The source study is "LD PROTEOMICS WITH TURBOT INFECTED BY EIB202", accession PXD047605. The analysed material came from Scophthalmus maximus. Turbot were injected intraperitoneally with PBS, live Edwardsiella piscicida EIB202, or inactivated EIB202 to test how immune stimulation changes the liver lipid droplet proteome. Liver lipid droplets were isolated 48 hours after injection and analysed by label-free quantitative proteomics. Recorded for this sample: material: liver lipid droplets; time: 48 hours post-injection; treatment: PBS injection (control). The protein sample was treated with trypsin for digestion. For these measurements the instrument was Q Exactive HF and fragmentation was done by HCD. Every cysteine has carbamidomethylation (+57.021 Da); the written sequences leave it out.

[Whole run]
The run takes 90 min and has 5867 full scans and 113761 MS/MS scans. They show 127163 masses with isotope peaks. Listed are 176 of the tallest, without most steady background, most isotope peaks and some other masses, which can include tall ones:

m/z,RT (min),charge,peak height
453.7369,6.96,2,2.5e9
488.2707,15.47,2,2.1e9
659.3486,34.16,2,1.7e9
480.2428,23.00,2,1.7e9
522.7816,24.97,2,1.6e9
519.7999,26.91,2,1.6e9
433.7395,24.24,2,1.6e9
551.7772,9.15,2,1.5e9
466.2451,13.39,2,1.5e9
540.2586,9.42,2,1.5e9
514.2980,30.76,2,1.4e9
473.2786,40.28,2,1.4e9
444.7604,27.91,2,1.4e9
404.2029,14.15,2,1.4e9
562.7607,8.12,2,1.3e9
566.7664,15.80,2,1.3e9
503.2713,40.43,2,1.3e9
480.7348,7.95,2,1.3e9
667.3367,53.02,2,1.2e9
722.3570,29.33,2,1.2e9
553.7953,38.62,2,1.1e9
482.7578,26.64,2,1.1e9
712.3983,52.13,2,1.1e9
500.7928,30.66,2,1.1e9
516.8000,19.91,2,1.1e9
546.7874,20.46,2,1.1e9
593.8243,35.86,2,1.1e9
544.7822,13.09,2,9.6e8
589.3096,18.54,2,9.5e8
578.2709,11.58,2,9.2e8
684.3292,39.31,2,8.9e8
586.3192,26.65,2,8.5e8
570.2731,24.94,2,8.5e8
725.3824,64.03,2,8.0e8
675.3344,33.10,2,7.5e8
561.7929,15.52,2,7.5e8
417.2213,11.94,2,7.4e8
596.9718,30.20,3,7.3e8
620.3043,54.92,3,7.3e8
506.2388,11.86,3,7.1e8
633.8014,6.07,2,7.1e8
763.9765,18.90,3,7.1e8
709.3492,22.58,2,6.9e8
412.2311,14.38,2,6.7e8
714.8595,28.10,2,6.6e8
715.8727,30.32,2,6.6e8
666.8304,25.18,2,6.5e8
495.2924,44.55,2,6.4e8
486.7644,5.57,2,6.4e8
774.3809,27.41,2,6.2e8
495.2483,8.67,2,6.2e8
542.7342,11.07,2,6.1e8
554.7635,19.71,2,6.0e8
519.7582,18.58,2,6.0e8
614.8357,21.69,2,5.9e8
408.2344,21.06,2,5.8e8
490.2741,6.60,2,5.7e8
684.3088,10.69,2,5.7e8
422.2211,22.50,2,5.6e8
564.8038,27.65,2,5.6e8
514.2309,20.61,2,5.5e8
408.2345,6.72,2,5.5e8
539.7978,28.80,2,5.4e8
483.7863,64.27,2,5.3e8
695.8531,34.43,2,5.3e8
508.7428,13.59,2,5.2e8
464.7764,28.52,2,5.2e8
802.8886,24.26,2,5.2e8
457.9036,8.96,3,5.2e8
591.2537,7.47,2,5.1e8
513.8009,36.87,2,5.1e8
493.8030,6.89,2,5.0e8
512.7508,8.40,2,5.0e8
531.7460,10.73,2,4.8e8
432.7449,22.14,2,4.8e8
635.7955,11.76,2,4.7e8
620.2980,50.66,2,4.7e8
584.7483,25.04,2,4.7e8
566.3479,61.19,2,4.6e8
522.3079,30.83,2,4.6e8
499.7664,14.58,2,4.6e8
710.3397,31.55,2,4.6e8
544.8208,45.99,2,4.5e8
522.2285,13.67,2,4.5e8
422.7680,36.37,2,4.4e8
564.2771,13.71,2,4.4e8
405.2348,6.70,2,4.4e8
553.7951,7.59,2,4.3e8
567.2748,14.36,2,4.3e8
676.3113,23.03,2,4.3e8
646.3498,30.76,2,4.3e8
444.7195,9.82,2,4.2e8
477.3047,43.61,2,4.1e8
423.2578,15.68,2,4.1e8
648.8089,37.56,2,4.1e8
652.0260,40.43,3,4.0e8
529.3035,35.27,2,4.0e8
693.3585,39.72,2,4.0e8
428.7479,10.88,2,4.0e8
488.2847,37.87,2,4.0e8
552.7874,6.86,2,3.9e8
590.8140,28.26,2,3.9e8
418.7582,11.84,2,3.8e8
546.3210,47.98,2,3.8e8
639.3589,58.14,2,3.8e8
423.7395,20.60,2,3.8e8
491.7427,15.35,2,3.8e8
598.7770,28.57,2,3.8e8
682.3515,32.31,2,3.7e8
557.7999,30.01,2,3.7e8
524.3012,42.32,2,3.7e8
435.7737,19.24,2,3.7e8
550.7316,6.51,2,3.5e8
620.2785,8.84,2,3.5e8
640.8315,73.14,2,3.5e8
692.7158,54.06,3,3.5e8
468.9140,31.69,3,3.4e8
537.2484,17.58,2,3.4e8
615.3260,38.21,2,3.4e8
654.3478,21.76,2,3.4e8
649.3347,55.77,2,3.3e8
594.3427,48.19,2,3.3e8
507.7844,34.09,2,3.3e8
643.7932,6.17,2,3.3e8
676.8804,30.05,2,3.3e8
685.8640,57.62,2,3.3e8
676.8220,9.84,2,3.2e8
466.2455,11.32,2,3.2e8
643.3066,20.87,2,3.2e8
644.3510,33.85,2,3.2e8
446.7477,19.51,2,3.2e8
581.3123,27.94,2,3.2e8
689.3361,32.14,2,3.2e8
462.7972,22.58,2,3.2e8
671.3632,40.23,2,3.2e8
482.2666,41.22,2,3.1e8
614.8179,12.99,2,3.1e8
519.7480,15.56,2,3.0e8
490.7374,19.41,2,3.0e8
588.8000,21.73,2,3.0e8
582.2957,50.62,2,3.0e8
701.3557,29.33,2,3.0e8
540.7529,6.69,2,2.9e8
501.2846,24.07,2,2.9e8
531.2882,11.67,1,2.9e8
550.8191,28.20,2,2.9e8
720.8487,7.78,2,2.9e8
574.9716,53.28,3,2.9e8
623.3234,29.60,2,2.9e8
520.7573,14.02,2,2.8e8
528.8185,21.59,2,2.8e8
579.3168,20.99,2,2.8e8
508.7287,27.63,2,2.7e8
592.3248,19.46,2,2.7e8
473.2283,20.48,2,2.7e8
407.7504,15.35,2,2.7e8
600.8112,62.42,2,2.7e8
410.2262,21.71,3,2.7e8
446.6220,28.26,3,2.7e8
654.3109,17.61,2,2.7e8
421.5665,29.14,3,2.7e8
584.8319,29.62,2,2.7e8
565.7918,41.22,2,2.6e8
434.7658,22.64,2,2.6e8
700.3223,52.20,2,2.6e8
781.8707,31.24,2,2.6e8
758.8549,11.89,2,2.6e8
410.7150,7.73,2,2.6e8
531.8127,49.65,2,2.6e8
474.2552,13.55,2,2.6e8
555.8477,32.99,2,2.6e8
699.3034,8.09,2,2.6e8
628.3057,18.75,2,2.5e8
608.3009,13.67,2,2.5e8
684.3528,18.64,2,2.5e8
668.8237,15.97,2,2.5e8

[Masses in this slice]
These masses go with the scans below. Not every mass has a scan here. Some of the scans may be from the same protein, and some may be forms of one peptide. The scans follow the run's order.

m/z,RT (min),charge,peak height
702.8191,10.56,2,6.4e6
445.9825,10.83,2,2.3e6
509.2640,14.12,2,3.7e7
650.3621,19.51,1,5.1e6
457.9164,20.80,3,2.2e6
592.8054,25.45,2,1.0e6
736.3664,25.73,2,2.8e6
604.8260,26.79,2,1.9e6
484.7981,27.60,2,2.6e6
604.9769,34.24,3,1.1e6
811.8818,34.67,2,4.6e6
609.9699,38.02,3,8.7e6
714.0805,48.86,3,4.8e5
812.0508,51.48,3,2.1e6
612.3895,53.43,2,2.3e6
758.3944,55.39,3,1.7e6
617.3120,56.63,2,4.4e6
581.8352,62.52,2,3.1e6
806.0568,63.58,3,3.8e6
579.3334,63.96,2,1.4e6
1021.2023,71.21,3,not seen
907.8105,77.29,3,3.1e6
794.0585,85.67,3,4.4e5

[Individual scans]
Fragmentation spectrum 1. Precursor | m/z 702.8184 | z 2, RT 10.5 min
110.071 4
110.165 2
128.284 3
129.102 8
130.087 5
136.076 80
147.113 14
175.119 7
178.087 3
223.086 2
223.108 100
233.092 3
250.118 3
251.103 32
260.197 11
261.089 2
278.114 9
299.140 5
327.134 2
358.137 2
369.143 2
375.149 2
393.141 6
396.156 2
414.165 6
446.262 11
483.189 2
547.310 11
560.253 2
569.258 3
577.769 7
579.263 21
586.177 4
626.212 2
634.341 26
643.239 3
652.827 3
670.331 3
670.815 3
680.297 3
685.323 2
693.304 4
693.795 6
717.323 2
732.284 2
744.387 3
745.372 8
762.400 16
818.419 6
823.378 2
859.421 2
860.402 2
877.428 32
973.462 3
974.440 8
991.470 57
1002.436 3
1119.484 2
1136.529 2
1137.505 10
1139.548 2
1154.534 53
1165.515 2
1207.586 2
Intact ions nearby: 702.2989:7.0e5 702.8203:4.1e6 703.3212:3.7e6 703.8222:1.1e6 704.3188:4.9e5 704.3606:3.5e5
What each peak is: a2 = 223.108; Imm-Y = 136.076; y9 = 991.470; y10 = 1154.534; y8 = 877.428; b2 = 251.103; y6 = 634.341; y7 = 762.400; y1 = 147.113; y2 = 260.197; y5 = 547.310; y4 = 446.262; y10-NH3 = 1137.505; int. YN = 278.114; y7-NH3 = 745.372; y9-NH3 = 974.440; y1-H2O = 129.102; y10 2+ = 577.769; int. YND = 393.141; b3 = 414.165; int. YY-CO = 299.140; y1-NH3 = 130.087; int. YN-CO = 250.118; y7-H2O = 744.387; y10-NH3 2+ = 569.258; b2-H2O = 233.092; b5 = 643.239; y9-H2O = 973.462; int. STGE = 375.149; y8-H2O = 859.421; b3-H2O = 396.156; y10-H2O = 1136.529; int. NDQ = 358.137; int. YY = 327.134; b5-NH3 = 626.212; y8-NH3 = 860.402
Peptide call: SYYNDQSTGEIK
Chance of being right: 99%
Not ruled out: -

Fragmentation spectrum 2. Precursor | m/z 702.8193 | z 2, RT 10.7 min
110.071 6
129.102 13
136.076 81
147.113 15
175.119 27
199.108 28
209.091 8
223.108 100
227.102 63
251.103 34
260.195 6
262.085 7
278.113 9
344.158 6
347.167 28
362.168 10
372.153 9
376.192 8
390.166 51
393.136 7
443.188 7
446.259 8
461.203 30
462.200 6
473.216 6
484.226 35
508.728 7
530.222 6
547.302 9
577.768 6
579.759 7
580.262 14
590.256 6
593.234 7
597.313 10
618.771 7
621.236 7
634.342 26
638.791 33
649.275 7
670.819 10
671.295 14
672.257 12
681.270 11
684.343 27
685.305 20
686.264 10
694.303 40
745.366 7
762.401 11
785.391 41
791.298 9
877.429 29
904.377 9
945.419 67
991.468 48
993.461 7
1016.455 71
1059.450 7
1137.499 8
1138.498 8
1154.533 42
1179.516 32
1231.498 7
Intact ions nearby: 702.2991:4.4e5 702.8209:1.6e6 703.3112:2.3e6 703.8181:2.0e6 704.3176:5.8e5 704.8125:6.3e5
Same precursor as scan 1 and at about the same time. The peaks in common include that scan's y4, y5, y6, y7, y8, y9, y10 and y10 2+.
What each peak is: a2 = 223.108; Imm-Y = 136.076; y9 = 991.468; y10 = 1154.533; p-NH3 2+ = 694.303; b2 = 251.103; y8 = 877.429; y6 = 634.342; y1 = 147.113; y1-H2O = 129.102; y7 = 762.401; y5 = 547.302; y10-NH3 13C = 1138.498; y10-NH3 = 1137.499; y4 = 446.259; y7-NH3 = 745.366; y10 2+ = 577.768; y2 = 260.195
Peptide call: SYYNDQSTGEIK
Chance of being right: 99%
Not ruled out: -

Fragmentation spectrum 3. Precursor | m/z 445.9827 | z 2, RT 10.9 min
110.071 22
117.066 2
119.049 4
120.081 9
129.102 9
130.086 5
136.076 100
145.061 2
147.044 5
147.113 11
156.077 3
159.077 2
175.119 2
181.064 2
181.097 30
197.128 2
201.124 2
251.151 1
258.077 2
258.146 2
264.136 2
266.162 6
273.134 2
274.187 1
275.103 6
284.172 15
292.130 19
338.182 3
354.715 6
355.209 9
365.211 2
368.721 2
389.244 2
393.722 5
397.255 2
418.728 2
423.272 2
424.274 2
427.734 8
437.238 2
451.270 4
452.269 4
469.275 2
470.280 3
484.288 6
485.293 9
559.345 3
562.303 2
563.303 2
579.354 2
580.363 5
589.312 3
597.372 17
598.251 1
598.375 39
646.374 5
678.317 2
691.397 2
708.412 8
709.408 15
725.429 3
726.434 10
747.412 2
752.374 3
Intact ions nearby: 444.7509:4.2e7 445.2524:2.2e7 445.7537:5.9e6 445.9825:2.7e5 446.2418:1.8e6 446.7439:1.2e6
What each peak is: none
Peptide call: no confident match

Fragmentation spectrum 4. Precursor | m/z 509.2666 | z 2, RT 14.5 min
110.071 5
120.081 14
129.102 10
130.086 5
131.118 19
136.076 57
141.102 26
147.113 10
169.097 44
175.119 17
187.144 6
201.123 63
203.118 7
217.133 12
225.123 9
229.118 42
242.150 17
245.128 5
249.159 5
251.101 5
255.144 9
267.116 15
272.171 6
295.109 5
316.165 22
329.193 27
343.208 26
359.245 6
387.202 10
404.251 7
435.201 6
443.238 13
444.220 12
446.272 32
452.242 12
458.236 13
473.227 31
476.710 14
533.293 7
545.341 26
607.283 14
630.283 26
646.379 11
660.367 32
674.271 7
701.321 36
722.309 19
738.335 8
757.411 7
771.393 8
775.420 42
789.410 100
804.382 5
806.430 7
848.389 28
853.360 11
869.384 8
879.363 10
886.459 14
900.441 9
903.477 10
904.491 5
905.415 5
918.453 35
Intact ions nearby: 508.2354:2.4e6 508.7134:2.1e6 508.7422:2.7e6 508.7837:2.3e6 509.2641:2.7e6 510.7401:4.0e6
What each peak is: y7 = 789.410; a2 = 201.123; b2 = 229.118; y8 = 918.453; y4 = 446.272; y6 = 660.367; y5 = 545.341; y1 = 175.119; y8-H2O = 900.441; y7-H2O = 771.393
Peptide call: VEEDVSALR
Chance of being right: 99%
Not ruled out: -
Likely interfering peptide: LQELEGTVK [z=2] - y1 = 147.113; b2 = 242.150; y4 = 404.251; y5 = 533.293; y6 = 646.379; y7 = 775.420; y8 = 903.477

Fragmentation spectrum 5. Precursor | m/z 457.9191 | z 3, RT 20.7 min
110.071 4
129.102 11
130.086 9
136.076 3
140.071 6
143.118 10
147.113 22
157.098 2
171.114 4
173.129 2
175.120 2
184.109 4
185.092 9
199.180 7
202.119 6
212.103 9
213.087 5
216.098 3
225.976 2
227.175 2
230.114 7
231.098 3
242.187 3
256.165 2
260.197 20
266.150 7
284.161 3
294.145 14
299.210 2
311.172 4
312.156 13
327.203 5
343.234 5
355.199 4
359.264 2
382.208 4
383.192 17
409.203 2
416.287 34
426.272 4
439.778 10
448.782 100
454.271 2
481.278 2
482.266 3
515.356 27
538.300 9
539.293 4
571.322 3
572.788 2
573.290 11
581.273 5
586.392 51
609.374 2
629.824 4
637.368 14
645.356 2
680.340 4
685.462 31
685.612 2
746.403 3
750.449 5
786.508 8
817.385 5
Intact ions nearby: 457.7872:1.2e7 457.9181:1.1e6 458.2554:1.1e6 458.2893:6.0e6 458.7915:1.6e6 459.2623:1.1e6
What each peak is: y9 2+ = 573.290; a2 = 199.180; y6 = 817.385; y4 = 581.273; y10 2+ = 629.824; y5 = 680.340; Imm-H = 110.071; Imm-Y = 136.076; y6 2+ = 409.203; y1 = 175.120; b2 = 227.175
Peptide call: LISQLHVYNER
Chance of being right: 90%
Not ruled out: -

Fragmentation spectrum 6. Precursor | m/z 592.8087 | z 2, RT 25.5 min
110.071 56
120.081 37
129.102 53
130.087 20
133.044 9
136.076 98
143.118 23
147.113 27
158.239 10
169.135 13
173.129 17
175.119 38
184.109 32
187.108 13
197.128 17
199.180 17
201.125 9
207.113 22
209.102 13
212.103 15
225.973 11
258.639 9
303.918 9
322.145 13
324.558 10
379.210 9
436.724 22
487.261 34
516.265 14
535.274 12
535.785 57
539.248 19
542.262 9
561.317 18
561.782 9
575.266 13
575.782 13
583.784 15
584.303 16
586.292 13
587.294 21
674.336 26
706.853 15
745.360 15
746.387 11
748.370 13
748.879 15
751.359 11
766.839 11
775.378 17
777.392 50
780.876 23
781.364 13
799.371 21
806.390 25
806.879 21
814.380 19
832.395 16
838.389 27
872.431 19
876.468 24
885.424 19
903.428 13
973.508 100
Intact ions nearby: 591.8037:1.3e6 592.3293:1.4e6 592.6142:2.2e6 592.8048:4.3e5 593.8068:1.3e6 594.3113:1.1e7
What each peak is: y8 = 973.508; y9 2+ = 535.785; y6 = 777.392; y1 = 175.119; y8 2+ = 487.261; a2 = 184.109; y7 = 876.468; y4 = 561.317; p-NH3 2+ = 584.303; b2 = 212.103
Peptide call: NPPVSETVWR
Chance of being right: 90%
Not ruled out: -

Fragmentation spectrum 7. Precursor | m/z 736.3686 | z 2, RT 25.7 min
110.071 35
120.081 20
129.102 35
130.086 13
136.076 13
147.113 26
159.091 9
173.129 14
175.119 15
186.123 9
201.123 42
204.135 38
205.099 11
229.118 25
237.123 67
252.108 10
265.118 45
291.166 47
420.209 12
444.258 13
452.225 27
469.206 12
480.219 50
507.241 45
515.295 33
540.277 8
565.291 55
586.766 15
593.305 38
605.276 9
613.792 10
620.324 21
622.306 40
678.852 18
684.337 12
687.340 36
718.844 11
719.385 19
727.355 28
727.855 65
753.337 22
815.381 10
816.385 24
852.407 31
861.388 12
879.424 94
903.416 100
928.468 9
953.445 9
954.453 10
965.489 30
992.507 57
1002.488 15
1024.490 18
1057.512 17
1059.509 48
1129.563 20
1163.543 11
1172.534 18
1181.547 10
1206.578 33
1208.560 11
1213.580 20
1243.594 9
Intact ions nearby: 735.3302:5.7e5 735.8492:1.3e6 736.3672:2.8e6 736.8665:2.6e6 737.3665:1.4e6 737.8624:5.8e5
What each peak is: y8 = 879.424; p-NH3 2+ = 727.855; y9 = 992.507; y10 2+ = 565.291; b4 = 480.219; y3 = 291.166; y5 = 507.241; a2 = 201.123; y11 2+ = 622.306; b5 = 593.305; y2 = 204.135; y1-H2O = 129.102; Imm-H = 110.071; b7 = 852.407; b8 = 965.489; p-H2O 2+ = 727.355; a4 = 452.225; y1 = 147.113; b2 = 229.118; b6 = 753.337; y6 = 620.324; y10 = 1129.563; y7 = 719.385; y12 2+ = 678.852; y1-NH3 = 130.086; y4 = 420.209; b10-H2O = 1163.543; int. NH = 252.108; y11-NH3 2+ = 613.792; y2-H2O = 186.123
Peptide call: DLNHICVISESGK
Chance of being right: 90%
Not ruled out: -

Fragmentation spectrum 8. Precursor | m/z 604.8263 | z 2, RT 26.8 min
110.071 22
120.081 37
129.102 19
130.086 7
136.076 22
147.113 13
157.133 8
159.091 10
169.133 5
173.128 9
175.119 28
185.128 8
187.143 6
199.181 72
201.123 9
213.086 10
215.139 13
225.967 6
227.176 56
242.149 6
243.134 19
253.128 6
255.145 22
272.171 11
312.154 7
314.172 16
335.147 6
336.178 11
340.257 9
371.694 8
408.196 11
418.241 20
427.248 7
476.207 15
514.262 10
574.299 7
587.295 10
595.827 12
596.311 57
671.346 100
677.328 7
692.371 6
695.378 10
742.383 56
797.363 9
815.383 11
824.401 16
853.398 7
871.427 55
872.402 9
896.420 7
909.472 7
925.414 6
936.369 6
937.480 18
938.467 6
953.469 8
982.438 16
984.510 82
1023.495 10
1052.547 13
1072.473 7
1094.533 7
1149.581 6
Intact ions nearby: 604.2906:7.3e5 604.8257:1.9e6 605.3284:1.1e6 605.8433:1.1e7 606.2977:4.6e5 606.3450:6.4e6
What each peak is: p-NH3 2+ = 596.311; Imm-F = 120.081; y1 = 175.119; Imm-Y = 136.076; y2-NH3 = 255.145; b7 = 937.480; b6 = 824.401; y8 = 1052.547; p-H2O 2+ = 595.827; y2 = 272.171; b4 = 514.262; y5 = 695.378; y7 = 953.469; b5 = 677.328
Peptide call: RVEEYFLPR
Chance of being right: 99%
Not ruled out: -

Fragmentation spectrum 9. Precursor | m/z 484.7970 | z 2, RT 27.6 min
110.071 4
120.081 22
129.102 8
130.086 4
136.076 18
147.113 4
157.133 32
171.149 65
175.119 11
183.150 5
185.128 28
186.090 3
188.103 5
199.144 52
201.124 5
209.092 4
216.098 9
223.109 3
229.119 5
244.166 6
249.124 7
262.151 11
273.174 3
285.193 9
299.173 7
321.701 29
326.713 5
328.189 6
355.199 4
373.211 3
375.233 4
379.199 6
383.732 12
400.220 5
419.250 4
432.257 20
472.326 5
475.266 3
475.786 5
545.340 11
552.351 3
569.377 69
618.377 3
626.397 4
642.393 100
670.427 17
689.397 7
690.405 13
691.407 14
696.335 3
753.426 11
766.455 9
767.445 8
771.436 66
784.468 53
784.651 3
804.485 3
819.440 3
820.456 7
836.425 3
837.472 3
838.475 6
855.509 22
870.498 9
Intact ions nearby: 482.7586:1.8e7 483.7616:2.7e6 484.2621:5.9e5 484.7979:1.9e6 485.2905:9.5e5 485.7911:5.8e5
What each peak is: y5 = 569.377; y7 = 784.468; a2 = 157.133; b2 = 185.128; y8 = 855.509; y6 = 670.427; y7-H2O 2+ = 383.732; y1 = 175.119; y7-H2O = 766.455; y5 2+ = 285.193; y7-NH3 = 767.445; b3 = 299.173; y8-NH3 = 838.475; b4 = 400.220; y6-H2O 2+ = 326.713; y4 = 472.326; p-H2O 2+ = 475.786; y8-H2O 2+ = 419.250; y5-NH3 = 552.351
Peptide call: LANTPALLR
Chance of being right: 99%
Not ruled out: -
Likely interfering peptide: VVEPLGLSR [z=2] - b2 = 199.144; y2 = 262.151; b3 = 328.189; y3 = 375.233; y4 = 432.257; y5 = 545.340; y6 = 642.393; y7 = 771.436

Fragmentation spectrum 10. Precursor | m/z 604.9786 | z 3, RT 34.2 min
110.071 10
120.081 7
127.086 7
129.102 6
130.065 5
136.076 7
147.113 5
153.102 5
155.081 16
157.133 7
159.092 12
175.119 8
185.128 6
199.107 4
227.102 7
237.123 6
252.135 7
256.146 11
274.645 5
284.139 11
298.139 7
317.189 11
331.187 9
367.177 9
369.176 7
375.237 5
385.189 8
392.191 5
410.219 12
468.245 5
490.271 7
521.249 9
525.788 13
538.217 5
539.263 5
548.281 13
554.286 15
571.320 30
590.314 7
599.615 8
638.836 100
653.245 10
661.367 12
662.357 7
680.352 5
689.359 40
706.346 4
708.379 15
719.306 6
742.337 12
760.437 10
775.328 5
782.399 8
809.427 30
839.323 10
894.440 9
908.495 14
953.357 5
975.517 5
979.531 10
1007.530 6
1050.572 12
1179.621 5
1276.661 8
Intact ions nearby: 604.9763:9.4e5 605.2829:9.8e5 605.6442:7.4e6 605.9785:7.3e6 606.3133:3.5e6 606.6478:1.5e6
What each peak is: Imm-H = 110.071; y9 = 894.440; Imm-Y = 136.076; a2 = 157.133; y1-H2O = 129.102; b2 = 185.128; y10 = 1007.530; y1 = 147.113
Peptide call: LATYEDILGGPHAAEQK
Chance of being right: 90%
Not ruled out: -

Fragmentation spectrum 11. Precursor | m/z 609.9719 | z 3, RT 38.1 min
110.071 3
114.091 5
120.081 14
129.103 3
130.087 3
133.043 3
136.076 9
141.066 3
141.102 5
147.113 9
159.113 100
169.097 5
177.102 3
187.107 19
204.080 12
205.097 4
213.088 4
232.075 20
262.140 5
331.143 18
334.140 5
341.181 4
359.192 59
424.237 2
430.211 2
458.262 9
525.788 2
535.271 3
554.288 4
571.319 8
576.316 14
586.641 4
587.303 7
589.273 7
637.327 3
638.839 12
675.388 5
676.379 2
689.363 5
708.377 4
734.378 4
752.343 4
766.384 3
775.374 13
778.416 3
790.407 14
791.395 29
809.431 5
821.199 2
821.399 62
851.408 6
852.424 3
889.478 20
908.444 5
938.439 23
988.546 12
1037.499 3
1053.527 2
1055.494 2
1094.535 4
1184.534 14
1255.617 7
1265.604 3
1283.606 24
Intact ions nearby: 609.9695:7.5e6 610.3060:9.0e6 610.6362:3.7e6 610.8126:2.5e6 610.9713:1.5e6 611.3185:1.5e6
What each peak is: a2 = 159.113; y14 2+ = 821.399; y3 = 359.192; y7 = 791.395; b8 = 938.439; b2 = 187.107; Imm-F = 120.081; b7 = 775.374; Imm-Y = 136.076; y1 = 147.113; y4 = 458.262; y5 = 587.303; b2-H2O = 169.097; y2 = 262.140; int. GFE = 334.140; y3-H2O = 341.181; b10 = 1094.535; int. PD = 213.088; y6 = 734.378; int. GF = 205.097; int. GF-CO = 177.102; y11 = 1265.604; y1-NH3 = 130.087; y1-H2O = 129.103; b9 = 1037.499; y9 = 1053.527
Peptide call: SVGYRPDYVGFEVPDK
Chance of being right: 99%
Not ruled out: -
Likely interfering peptide: CAVVDVPFGGAK [z=2] - b2 = 232.075; b3 = 331.143; b4 = 430.211; y6 = 576.316; y7 = 675.388; y8 = 790.407; y9 = 889.478; y10 = 988.546

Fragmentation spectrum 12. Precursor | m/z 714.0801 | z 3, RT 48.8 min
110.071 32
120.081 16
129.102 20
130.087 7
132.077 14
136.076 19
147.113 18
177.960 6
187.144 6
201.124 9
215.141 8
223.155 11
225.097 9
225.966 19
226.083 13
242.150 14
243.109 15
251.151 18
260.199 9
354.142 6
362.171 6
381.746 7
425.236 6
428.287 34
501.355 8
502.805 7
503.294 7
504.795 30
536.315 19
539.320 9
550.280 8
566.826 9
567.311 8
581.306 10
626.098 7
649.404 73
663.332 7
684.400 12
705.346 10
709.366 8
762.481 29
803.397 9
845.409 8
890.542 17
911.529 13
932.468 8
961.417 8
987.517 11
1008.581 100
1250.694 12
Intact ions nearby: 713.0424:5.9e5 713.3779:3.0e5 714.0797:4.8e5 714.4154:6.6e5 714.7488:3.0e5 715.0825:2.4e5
What each peak is: y9 = 1008.581; b6 = 649.404; y4 = 428.287; Imm-H = 110.071; y9 2+ = 504.795; b7 = 762.481; y1-H2O = 129.102; b5 = 536.315; b2 = 251.151; y1 = 147.113; b8 = 890.542; int. QN = 243.109; int. LQ = 242.150; y8 = 911.529; y6 = 684.400; y11 = 1250.694; a2 = 223.155; int. PNLQQ = 581.306; y2 = 260.199; b10 2+ = 566.826; y5-NH3 = 539.320; int. TL = 215.141; y1-NH3 = 130.087; b7 2+ = 381.746; b9 2+ = 502.805; int. TL-CO = 187.144
Peptide call: HIATLLLQNQPNLQQPALK
Chance of being right: 99%
Not ruled out: -

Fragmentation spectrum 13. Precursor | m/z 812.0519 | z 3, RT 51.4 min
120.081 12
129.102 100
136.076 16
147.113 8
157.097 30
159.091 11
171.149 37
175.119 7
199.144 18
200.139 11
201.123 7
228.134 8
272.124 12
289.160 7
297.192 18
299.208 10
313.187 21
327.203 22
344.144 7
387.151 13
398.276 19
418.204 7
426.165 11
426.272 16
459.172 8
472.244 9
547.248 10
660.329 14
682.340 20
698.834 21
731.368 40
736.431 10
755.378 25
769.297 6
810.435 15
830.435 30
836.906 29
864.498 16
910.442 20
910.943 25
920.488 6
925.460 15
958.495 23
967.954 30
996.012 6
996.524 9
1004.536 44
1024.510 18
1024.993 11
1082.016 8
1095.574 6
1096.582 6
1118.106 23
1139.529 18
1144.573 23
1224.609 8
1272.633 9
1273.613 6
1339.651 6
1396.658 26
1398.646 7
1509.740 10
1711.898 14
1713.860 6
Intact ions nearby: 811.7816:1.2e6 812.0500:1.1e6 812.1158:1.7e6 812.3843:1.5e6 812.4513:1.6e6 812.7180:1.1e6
What each peak is: a2 = 129.102; b2 = 157.097; y17 2+ = 967.954; y15 2+ = 836.906; y13 = 1396.658; y14 2+ = 755.378; y16 2+ 13C = 910.943; y13 2+ = 698.834; y16 2+ = 910.442; y6 = 682.340; y20 2+ = 1139.529; Imm-Y = 136.076; y7 = 810.435; y8 = 925.460; b4 = 387.151; b3 = 272.124; Imm-F = 120.081; int. DFY = 426.165; y14 = 1509.740; y19 2+ = 1082.016; y1 = 147.113; y11 = 1224.609; int. DDLD = 459.172; int. DDL = 344.144; y10 13C = 1096.582; y10 = 1095.574
Peptide call: GVDDLDFYIGDEAVDKPSYSTK
Chance of being right: 99%
Not ruled out: -
Likely interfering peptide: VVGGIPAKPTQIQWQVALEENR [z=3] - y1 = 175.119; b2 = 199.144; y2 = 289.160; b4 = 313.187; y3 = 418.204; b5 = 426.272; y4 = 547.248; y5 = 660.329; y6 = 731.368; y7 = 830.435; y8 = 958.495; y9 = 1144.573; y10 = 1272.633

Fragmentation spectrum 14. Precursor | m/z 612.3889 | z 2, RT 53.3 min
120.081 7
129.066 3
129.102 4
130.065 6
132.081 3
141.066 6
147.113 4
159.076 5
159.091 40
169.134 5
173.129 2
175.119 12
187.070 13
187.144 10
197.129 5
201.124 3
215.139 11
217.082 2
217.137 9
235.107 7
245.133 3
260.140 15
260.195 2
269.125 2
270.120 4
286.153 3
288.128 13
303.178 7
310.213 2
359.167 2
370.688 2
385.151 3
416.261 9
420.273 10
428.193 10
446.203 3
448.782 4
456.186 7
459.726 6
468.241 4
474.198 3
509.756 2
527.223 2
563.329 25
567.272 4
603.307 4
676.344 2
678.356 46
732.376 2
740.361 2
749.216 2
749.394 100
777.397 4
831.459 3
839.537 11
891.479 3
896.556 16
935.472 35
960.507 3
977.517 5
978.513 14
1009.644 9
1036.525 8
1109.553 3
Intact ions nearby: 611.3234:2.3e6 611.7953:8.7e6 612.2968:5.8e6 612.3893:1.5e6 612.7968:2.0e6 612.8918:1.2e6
What each peak is: y9 = 896.556; y8 = 839.537; b2 = 215.139; a2 = 187.144; y8 2+ = 420.273; y10 = 1009.644; b2-H2O = 197.129; y9 2+ = 448.782; y1 = 147.113; y1-H2O = 129.102; b3-H2O = 310.213; y2 = 260.195
Peptide call: ITLGPGQAILLK
Chance of being right: 80%
Not ruled out: -
Likely interfering peptide: ADTWADFLQR [z=2] - y1 = 175.119; b2 = 187.070; y2 = 303.178; y3 = 416.261; b4 = 474.198; y4 = 563.329; y5 = 678.356; y6 = 749.394; y7 = 935.472; y8 = 1036.525

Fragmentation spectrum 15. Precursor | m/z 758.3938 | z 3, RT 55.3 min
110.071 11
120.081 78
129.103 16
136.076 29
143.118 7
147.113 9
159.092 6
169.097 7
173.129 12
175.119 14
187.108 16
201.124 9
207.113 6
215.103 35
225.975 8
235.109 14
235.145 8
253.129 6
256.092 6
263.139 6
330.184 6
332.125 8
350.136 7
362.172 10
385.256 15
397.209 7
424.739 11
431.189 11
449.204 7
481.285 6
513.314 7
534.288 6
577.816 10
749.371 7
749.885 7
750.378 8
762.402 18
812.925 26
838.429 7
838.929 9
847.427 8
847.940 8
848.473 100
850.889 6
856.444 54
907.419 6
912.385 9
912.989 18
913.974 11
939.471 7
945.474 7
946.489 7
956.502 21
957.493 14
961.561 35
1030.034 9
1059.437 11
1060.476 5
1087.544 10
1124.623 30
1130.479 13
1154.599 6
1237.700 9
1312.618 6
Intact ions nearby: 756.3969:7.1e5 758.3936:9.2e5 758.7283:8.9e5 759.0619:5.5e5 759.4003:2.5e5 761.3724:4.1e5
What each peak is: y7 = 848.473; Imm-F = 120.081; y15 2+ = 856.444; y8 = 961.561; b2 = 215.103; y9 = 1124.623; Imm-Y = 136.076; y14 2+ = 812.925; y17 2+ = 956.502; y13 2+ = 762.402; y16 2+ = 912.989; a2 = 187.108; y3 = 385.256; int. FS = 235.109; y1 = 175.119; int. SL-CO = 173.129; b4-H2O = 431.189; y7 2+ = 424.739; Imm-H = 110.071; b3 = 362.172; y19 2+ = 1087.544; int. SL = 201.124; y18 2+ = 1030.034; y10 = 1237.700; int. DFS-H2O = 332.125; y15-NH3 2+ = 847.940; y15-H2O 2+ = 847.427; b7 = 750.378; b4 = 449.204; int. DFS = 350.136; y4 = 513.314; int. FS-CO = 207.113; y8 2+ = 481.285; b12 = 1312.618
Peptide call: VDFSLSTGNDLYLPTHQPIR
Chance of being right: 99%
Not ruled out: -

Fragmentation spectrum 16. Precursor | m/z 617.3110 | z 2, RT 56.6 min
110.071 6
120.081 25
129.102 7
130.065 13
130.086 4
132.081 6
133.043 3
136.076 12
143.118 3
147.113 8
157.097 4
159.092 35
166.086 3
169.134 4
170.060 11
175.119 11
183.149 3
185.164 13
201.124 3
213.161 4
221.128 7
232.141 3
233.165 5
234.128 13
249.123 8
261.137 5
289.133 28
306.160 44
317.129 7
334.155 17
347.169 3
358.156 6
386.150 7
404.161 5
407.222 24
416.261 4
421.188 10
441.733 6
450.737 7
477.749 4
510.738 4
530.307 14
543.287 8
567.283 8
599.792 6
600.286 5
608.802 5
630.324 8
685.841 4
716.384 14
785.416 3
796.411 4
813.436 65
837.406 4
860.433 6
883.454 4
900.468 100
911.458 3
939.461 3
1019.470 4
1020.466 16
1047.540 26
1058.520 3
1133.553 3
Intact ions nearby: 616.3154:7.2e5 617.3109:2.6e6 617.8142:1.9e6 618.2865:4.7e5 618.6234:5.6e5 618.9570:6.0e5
What each peak is: y7 = 900.468; y6 = 813.436; a2 = 306.160; Imm-W = 159.092; y8 = 1047.540; Imm-F = 120.081; y6 2+ = 407.222; b2 = 334.155; y4 = 530.307; y5 = 716.384; y1 = 175.119; b3 = 421.188; y7 2+ = 450.737; y7-H2O 2+ = 441.733; p-NH3 2+ = 608.802; y6-NH3 = 796.411; y3 = 416.261
Peptide call: WFSPWNQLR
Chance of being right: 99%
Not ruled out: -

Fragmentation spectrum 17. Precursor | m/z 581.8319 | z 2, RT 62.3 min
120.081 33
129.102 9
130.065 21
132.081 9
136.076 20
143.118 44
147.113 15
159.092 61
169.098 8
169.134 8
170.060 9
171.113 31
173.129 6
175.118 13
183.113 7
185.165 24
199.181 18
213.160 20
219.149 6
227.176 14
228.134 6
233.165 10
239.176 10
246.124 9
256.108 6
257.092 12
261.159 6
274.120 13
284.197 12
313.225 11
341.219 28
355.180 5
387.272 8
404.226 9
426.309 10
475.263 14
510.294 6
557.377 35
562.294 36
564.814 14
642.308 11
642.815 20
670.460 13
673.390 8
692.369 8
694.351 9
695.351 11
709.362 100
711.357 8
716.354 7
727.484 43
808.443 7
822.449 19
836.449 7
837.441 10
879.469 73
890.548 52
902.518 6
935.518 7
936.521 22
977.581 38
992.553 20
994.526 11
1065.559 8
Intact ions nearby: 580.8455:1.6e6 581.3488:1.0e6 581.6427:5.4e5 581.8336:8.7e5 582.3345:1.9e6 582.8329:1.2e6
What each peak is: y7 = 709.362; y9 = 879.469; a2 = 143.118; y6 = 562.294; Imm-F = 120.081; b2 = 171.113; b4 = 341.219; y10 = 992.553; y8 = 822.449; y5 = 475.263; y1 = 175.118; b3 = 284.197; a4 = 313.225; y4 = 404.226
Peptide call: GILGIFSAATGR
Chance of being right: 99%
Not ruled out: -

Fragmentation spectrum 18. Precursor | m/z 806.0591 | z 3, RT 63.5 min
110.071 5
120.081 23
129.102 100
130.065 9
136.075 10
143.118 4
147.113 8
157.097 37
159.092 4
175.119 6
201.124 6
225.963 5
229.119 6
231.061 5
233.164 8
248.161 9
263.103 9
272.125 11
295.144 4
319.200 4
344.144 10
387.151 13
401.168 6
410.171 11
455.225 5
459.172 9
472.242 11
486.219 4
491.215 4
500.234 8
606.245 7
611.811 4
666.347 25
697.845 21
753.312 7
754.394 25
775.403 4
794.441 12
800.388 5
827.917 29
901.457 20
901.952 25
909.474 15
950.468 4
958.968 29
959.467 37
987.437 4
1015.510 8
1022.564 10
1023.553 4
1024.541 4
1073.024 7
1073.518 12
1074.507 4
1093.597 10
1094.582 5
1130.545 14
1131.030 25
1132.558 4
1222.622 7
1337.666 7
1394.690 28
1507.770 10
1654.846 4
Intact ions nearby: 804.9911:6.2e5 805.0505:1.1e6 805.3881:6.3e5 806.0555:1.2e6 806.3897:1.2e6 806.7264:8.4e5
What each peak is: a2 = 129.102; y17 2+ 13C = 959.467; b2 = 157.097; y15 2+ = 827.917; y17 2+ = 958.968; y13 = 1394.690; y14 2+ = 754.394; y16 2+ 13C = 901.952; y6 = 666.347; Imm-F = 120.081; y13 2+ = 697.845; y16 2+ = 901.457; y8 = 909.474; y20 2+ = 1130.545; b4 = 387.151; y7 = 794.441; y19 2+ 13C = 1073.518; int. DFF = 410.171; a5 = 472.242; b3 = 272.125; y9 = 1022.564; y14 = 1507.770; y10 = 1093.597; Imm-Y = 136.075; int. DDL = 344.144; int. DDLD = 459.172; int. DF = 263.103; y2 = 248.161; y1 = 147.113; y18 2+ = 1015.510; b5 = 500.234; y11 = 1222.622; y19 2+ = 1073.024; y12 = 1337.666; int. DL = 229.119; int. DL-CO = 201.124; int. DD = 231.061; p-NH3 3+ = 800.388; y17-NH3 2+ = 950.468; y15 = 1654.846; y3 = 319.200; int. FF = 295.144; y11 2+ = 611.811; int. DLDF = 491.215
Peptide call: GVDDLDFFIGDEAIDKPSYATK
Chance of being right: 99%
Not ruled out: -

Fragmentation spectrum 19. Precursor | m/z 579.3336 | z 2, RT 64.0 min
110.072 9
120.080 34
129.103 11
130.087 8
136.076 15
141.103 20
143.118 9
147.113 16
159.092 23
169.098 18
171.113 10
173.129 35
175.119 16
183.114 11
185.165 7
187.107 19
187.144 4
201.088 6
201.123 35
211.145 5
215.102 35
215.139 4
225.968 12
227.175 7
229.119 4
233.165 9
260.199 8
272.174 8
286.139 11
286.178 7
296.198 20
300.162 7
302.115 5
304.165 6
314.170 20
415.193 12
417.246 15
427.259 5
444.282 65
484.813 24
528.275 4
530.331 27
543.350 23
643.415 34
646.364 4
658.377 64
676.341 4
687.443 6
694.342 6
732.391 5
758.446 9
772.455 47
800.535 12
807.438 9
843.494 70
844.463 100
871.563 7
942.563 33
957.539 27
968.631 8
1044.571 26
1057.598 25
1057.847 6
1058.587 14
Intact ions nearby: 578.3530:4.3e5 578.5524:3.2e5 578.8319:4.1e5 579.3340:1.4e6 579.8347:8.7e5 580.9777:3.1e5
What each peak is: y7 = 844.463; y4 = 444.282; y6 = 658.377; a2 = 173.129; b2 = 201.123; y8 = 957.539; y9 = 1044.571; y5 = 543.350; Imm-W = 159.092; b3-H2O = 296.198; y1 = 147.113; y1-H2O = 129.103; b2-H2O = 183.114; y1-NH3 = 130.087; y2 = 260.199; int. WD = 302.115; y4-NH3 = 427.259
Peptide call: LSLWDVPSLK
Chance of being right: 99%
Not ruled out: -
Likely interfering peptide: VDVAELLLER [z=2] - y1 = 175.119; b2 = 215.102; b3 = 314.170; y3 = 417.246; y4 = 530.331; y5 = 643.415; y6 = 772.455; y7 = 843.494; y8 = 942.563

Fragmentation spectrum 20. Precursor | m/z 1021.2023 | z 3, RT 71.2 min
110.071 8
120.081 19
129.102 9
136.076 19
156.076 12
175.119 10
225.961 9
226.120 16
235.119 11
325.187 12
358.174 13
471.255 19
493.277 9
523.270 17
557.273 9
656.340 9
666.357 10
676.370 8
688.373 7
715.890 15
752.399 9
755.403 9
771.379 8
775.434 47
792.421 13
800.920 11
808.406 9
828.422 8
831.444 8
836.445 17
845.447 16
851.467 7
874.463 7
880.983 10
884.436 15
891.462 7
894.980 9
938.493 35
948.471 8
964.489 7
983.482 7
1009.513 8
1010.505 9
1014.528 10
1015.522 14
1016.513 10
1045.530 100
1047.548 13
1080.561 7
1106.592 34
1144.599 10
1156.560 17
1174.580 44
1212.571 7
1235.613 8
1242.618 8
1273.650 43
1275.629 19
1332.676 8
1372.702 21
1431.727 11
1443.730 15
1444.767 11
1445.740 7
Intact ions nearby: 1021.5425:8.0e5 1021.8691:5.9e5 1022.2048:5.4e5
What each peak is: none
Peptide call: no peptide assigned

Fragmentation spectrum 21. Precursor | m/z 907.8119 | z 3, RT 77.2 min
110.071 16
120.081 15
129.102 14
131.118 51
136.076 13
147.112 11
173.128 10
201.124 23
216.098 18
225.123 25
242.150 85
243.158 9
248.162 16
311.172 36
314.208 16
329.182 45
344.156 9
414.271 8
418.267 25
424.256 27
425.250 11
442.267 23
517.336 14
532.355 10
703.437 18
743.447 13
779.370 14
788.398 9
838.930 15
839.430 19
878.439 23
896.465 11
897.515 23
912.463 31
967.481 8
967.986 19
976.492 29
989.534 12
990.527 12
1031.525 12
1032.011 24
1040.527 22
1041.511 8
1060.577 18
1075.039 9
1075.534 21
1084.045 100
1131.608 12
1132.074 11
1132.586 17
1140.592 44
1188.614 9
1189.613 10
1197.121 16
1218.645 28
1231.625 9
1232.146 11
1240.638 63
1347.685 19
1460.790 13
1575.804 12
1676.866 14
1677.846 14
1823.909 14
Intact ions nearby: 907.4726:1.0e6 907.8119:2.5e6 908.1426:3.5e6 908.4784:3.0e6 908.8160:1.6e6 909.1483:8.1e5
What each peak is: none
Peptide call: none found

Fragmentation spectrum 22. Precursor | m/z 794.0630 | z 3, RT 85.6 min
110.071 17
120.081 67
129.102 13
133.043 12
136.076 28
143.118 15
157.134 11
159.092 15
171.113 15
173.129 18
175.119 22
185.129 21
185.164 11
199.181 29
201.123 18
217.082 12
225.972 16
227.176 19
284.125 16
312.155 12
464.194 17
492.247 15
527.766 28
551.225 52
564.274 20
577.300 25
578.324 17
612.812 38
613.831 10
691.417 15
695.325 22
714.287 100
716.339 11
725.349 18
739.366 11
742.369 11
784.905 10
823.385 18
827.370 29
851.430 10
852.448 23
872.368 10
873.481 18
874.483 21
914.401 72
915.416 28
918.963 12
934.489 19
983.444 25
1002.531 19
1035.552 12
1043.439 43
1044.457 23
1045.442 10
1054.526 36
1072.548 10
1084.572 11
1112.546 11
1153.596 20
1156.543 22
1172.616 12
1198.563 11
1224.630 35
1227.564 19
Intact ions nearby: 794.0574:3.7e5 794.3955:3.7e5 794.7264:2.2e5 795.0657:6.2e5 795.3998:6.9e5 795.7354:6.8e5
What each peak is: y5 = 714.287; y7 = 914.401; y4 = 551.225; y8 = 1043.439; b10 = 1054.526; b12 = 1224.630; a2 = 199.181; y6 = 827.370; Imm-Y = 136.076; b8 = 852.448; y9 = 1156.543; y1 = 175.119; int. AL = 185.129; b11 = 1153.596; y10 = 1227.564; b2 = 227.176; int. SI = 201.123; int. SI-CO = 173.129; y3 = 464.194; int. IG-CO = 143.118; int. IG = 171.113; Imm-C(cam) = 133.043; int. ES = 217.082; b7 = 739.366; int. AL-CO = 157.134
Peptide call: IIGDPDQLMAVALESIYSCER
Chance of being right: 90%
Not ruled out: -

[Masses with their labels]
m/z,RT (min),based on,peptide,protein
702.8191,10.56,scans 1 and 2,SYYNDQSTGEIK,HPRT1
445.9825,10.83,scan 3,no label,-
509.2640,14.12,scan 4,VEEDVSALR,Annexin (A0A6A4SJR3)
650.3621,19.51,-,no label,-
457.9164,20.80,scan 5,LISQLHVYNER,Putative neuroblastoma-amplified sequence (A0A2U9CZG0)
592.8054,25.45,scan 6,NPPVSETVWR,Putative neuroblastoma-amplified sequence (A0A2U9CZG0)
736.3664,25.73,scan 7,DLNHICVISESGK,HPRT1
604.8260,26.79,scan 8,RVEEYFLPR,Glutamine-dependent NAD(+) synthetase (A0A6A4TFT5)
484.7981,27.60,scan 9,LANTPALLR,slc3a2a
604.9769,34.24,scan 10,LATYEDILGGPHAAEQK,Putative neuroblastoma-amplified sequence (A0A2U9CZG0)
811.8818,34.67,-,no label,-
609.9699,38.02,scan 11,SVGYRPDYVGFEVPDK,HPRT1
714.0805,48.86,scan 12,HIATLLLQNQPNLQQPALK,Putative neuroblastoma-amplified sequence (A0A2U9CZG0)
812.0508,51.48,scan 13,GVDDLDFYIGDEAVDKPSYSTK,a variant or close relative of Actin-related protein 3 (A0A6A4TN04)
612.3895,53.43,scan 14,ITLGPGQAILLK (uncertain),"slc3a2a, if the peptide is right"
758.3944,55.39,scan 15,VDFSLSTGNDLYLPTHQPIR,Glutamine-dependent NAD(+) synthetase (A0A6A4TFT5)
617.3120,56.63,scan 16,WFSPWNQLR,Glutamine-dependent NAD(+) synthetase (A0A6A4TFT5)
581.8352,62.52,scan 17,GILGIFSAATGR,Glutamine-dependent NAD(+) synthetase (A0A6A4TFT5)
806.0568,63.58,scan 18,GVDDLDFFIGDEAIDKPSYATK,Actin-related protein 3 (A0A6A4TN04)
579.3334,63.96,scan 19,LSLWDVPSLK,Putative neuroblastoma-amplified sequence (A0A2U9CZG0)
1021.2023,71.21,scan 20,no label,-
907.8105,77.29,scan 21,no label,-
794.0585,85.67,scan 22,IIGDPDQLMAVALESIYSCER,Putative neuroblastoma-amplified sequence (A0A2U9CZG0)

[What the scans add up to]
- Scans 1, 2, 7 and 11: 3 peptides of Hypoxanthine phosphoribosyltransferase (HPRT1, A0A8D3EEY5). These scans cover residues 161-172, 228-243 and 258-270 of its 275 residues.
- Scans 5, 6, 10, 12, 19 and 22: 6 peptides of Putative neuroblastoma-amplified sequence (SMAX5B_008189, A0A2U9CZG0). These scans cover residues 332-341, 686-702, 976-996, 1079-1088, 1621-1631 and 2237-2255 of its 2369 residues.
- Scans 8, 15, 16 and 17: 4 peptides of Glutamine-dependent NAD(+) synthetase (F2P81_005026, A0A6A4TFT5). These scans cover residues 281-298, 455-474 and 605-616 of its 853 residues.
- Scans 13 and 18: 2 peptides of Actin-related protein 3 (F2P81_002277, A0A6A4TN04) or of its close relatives.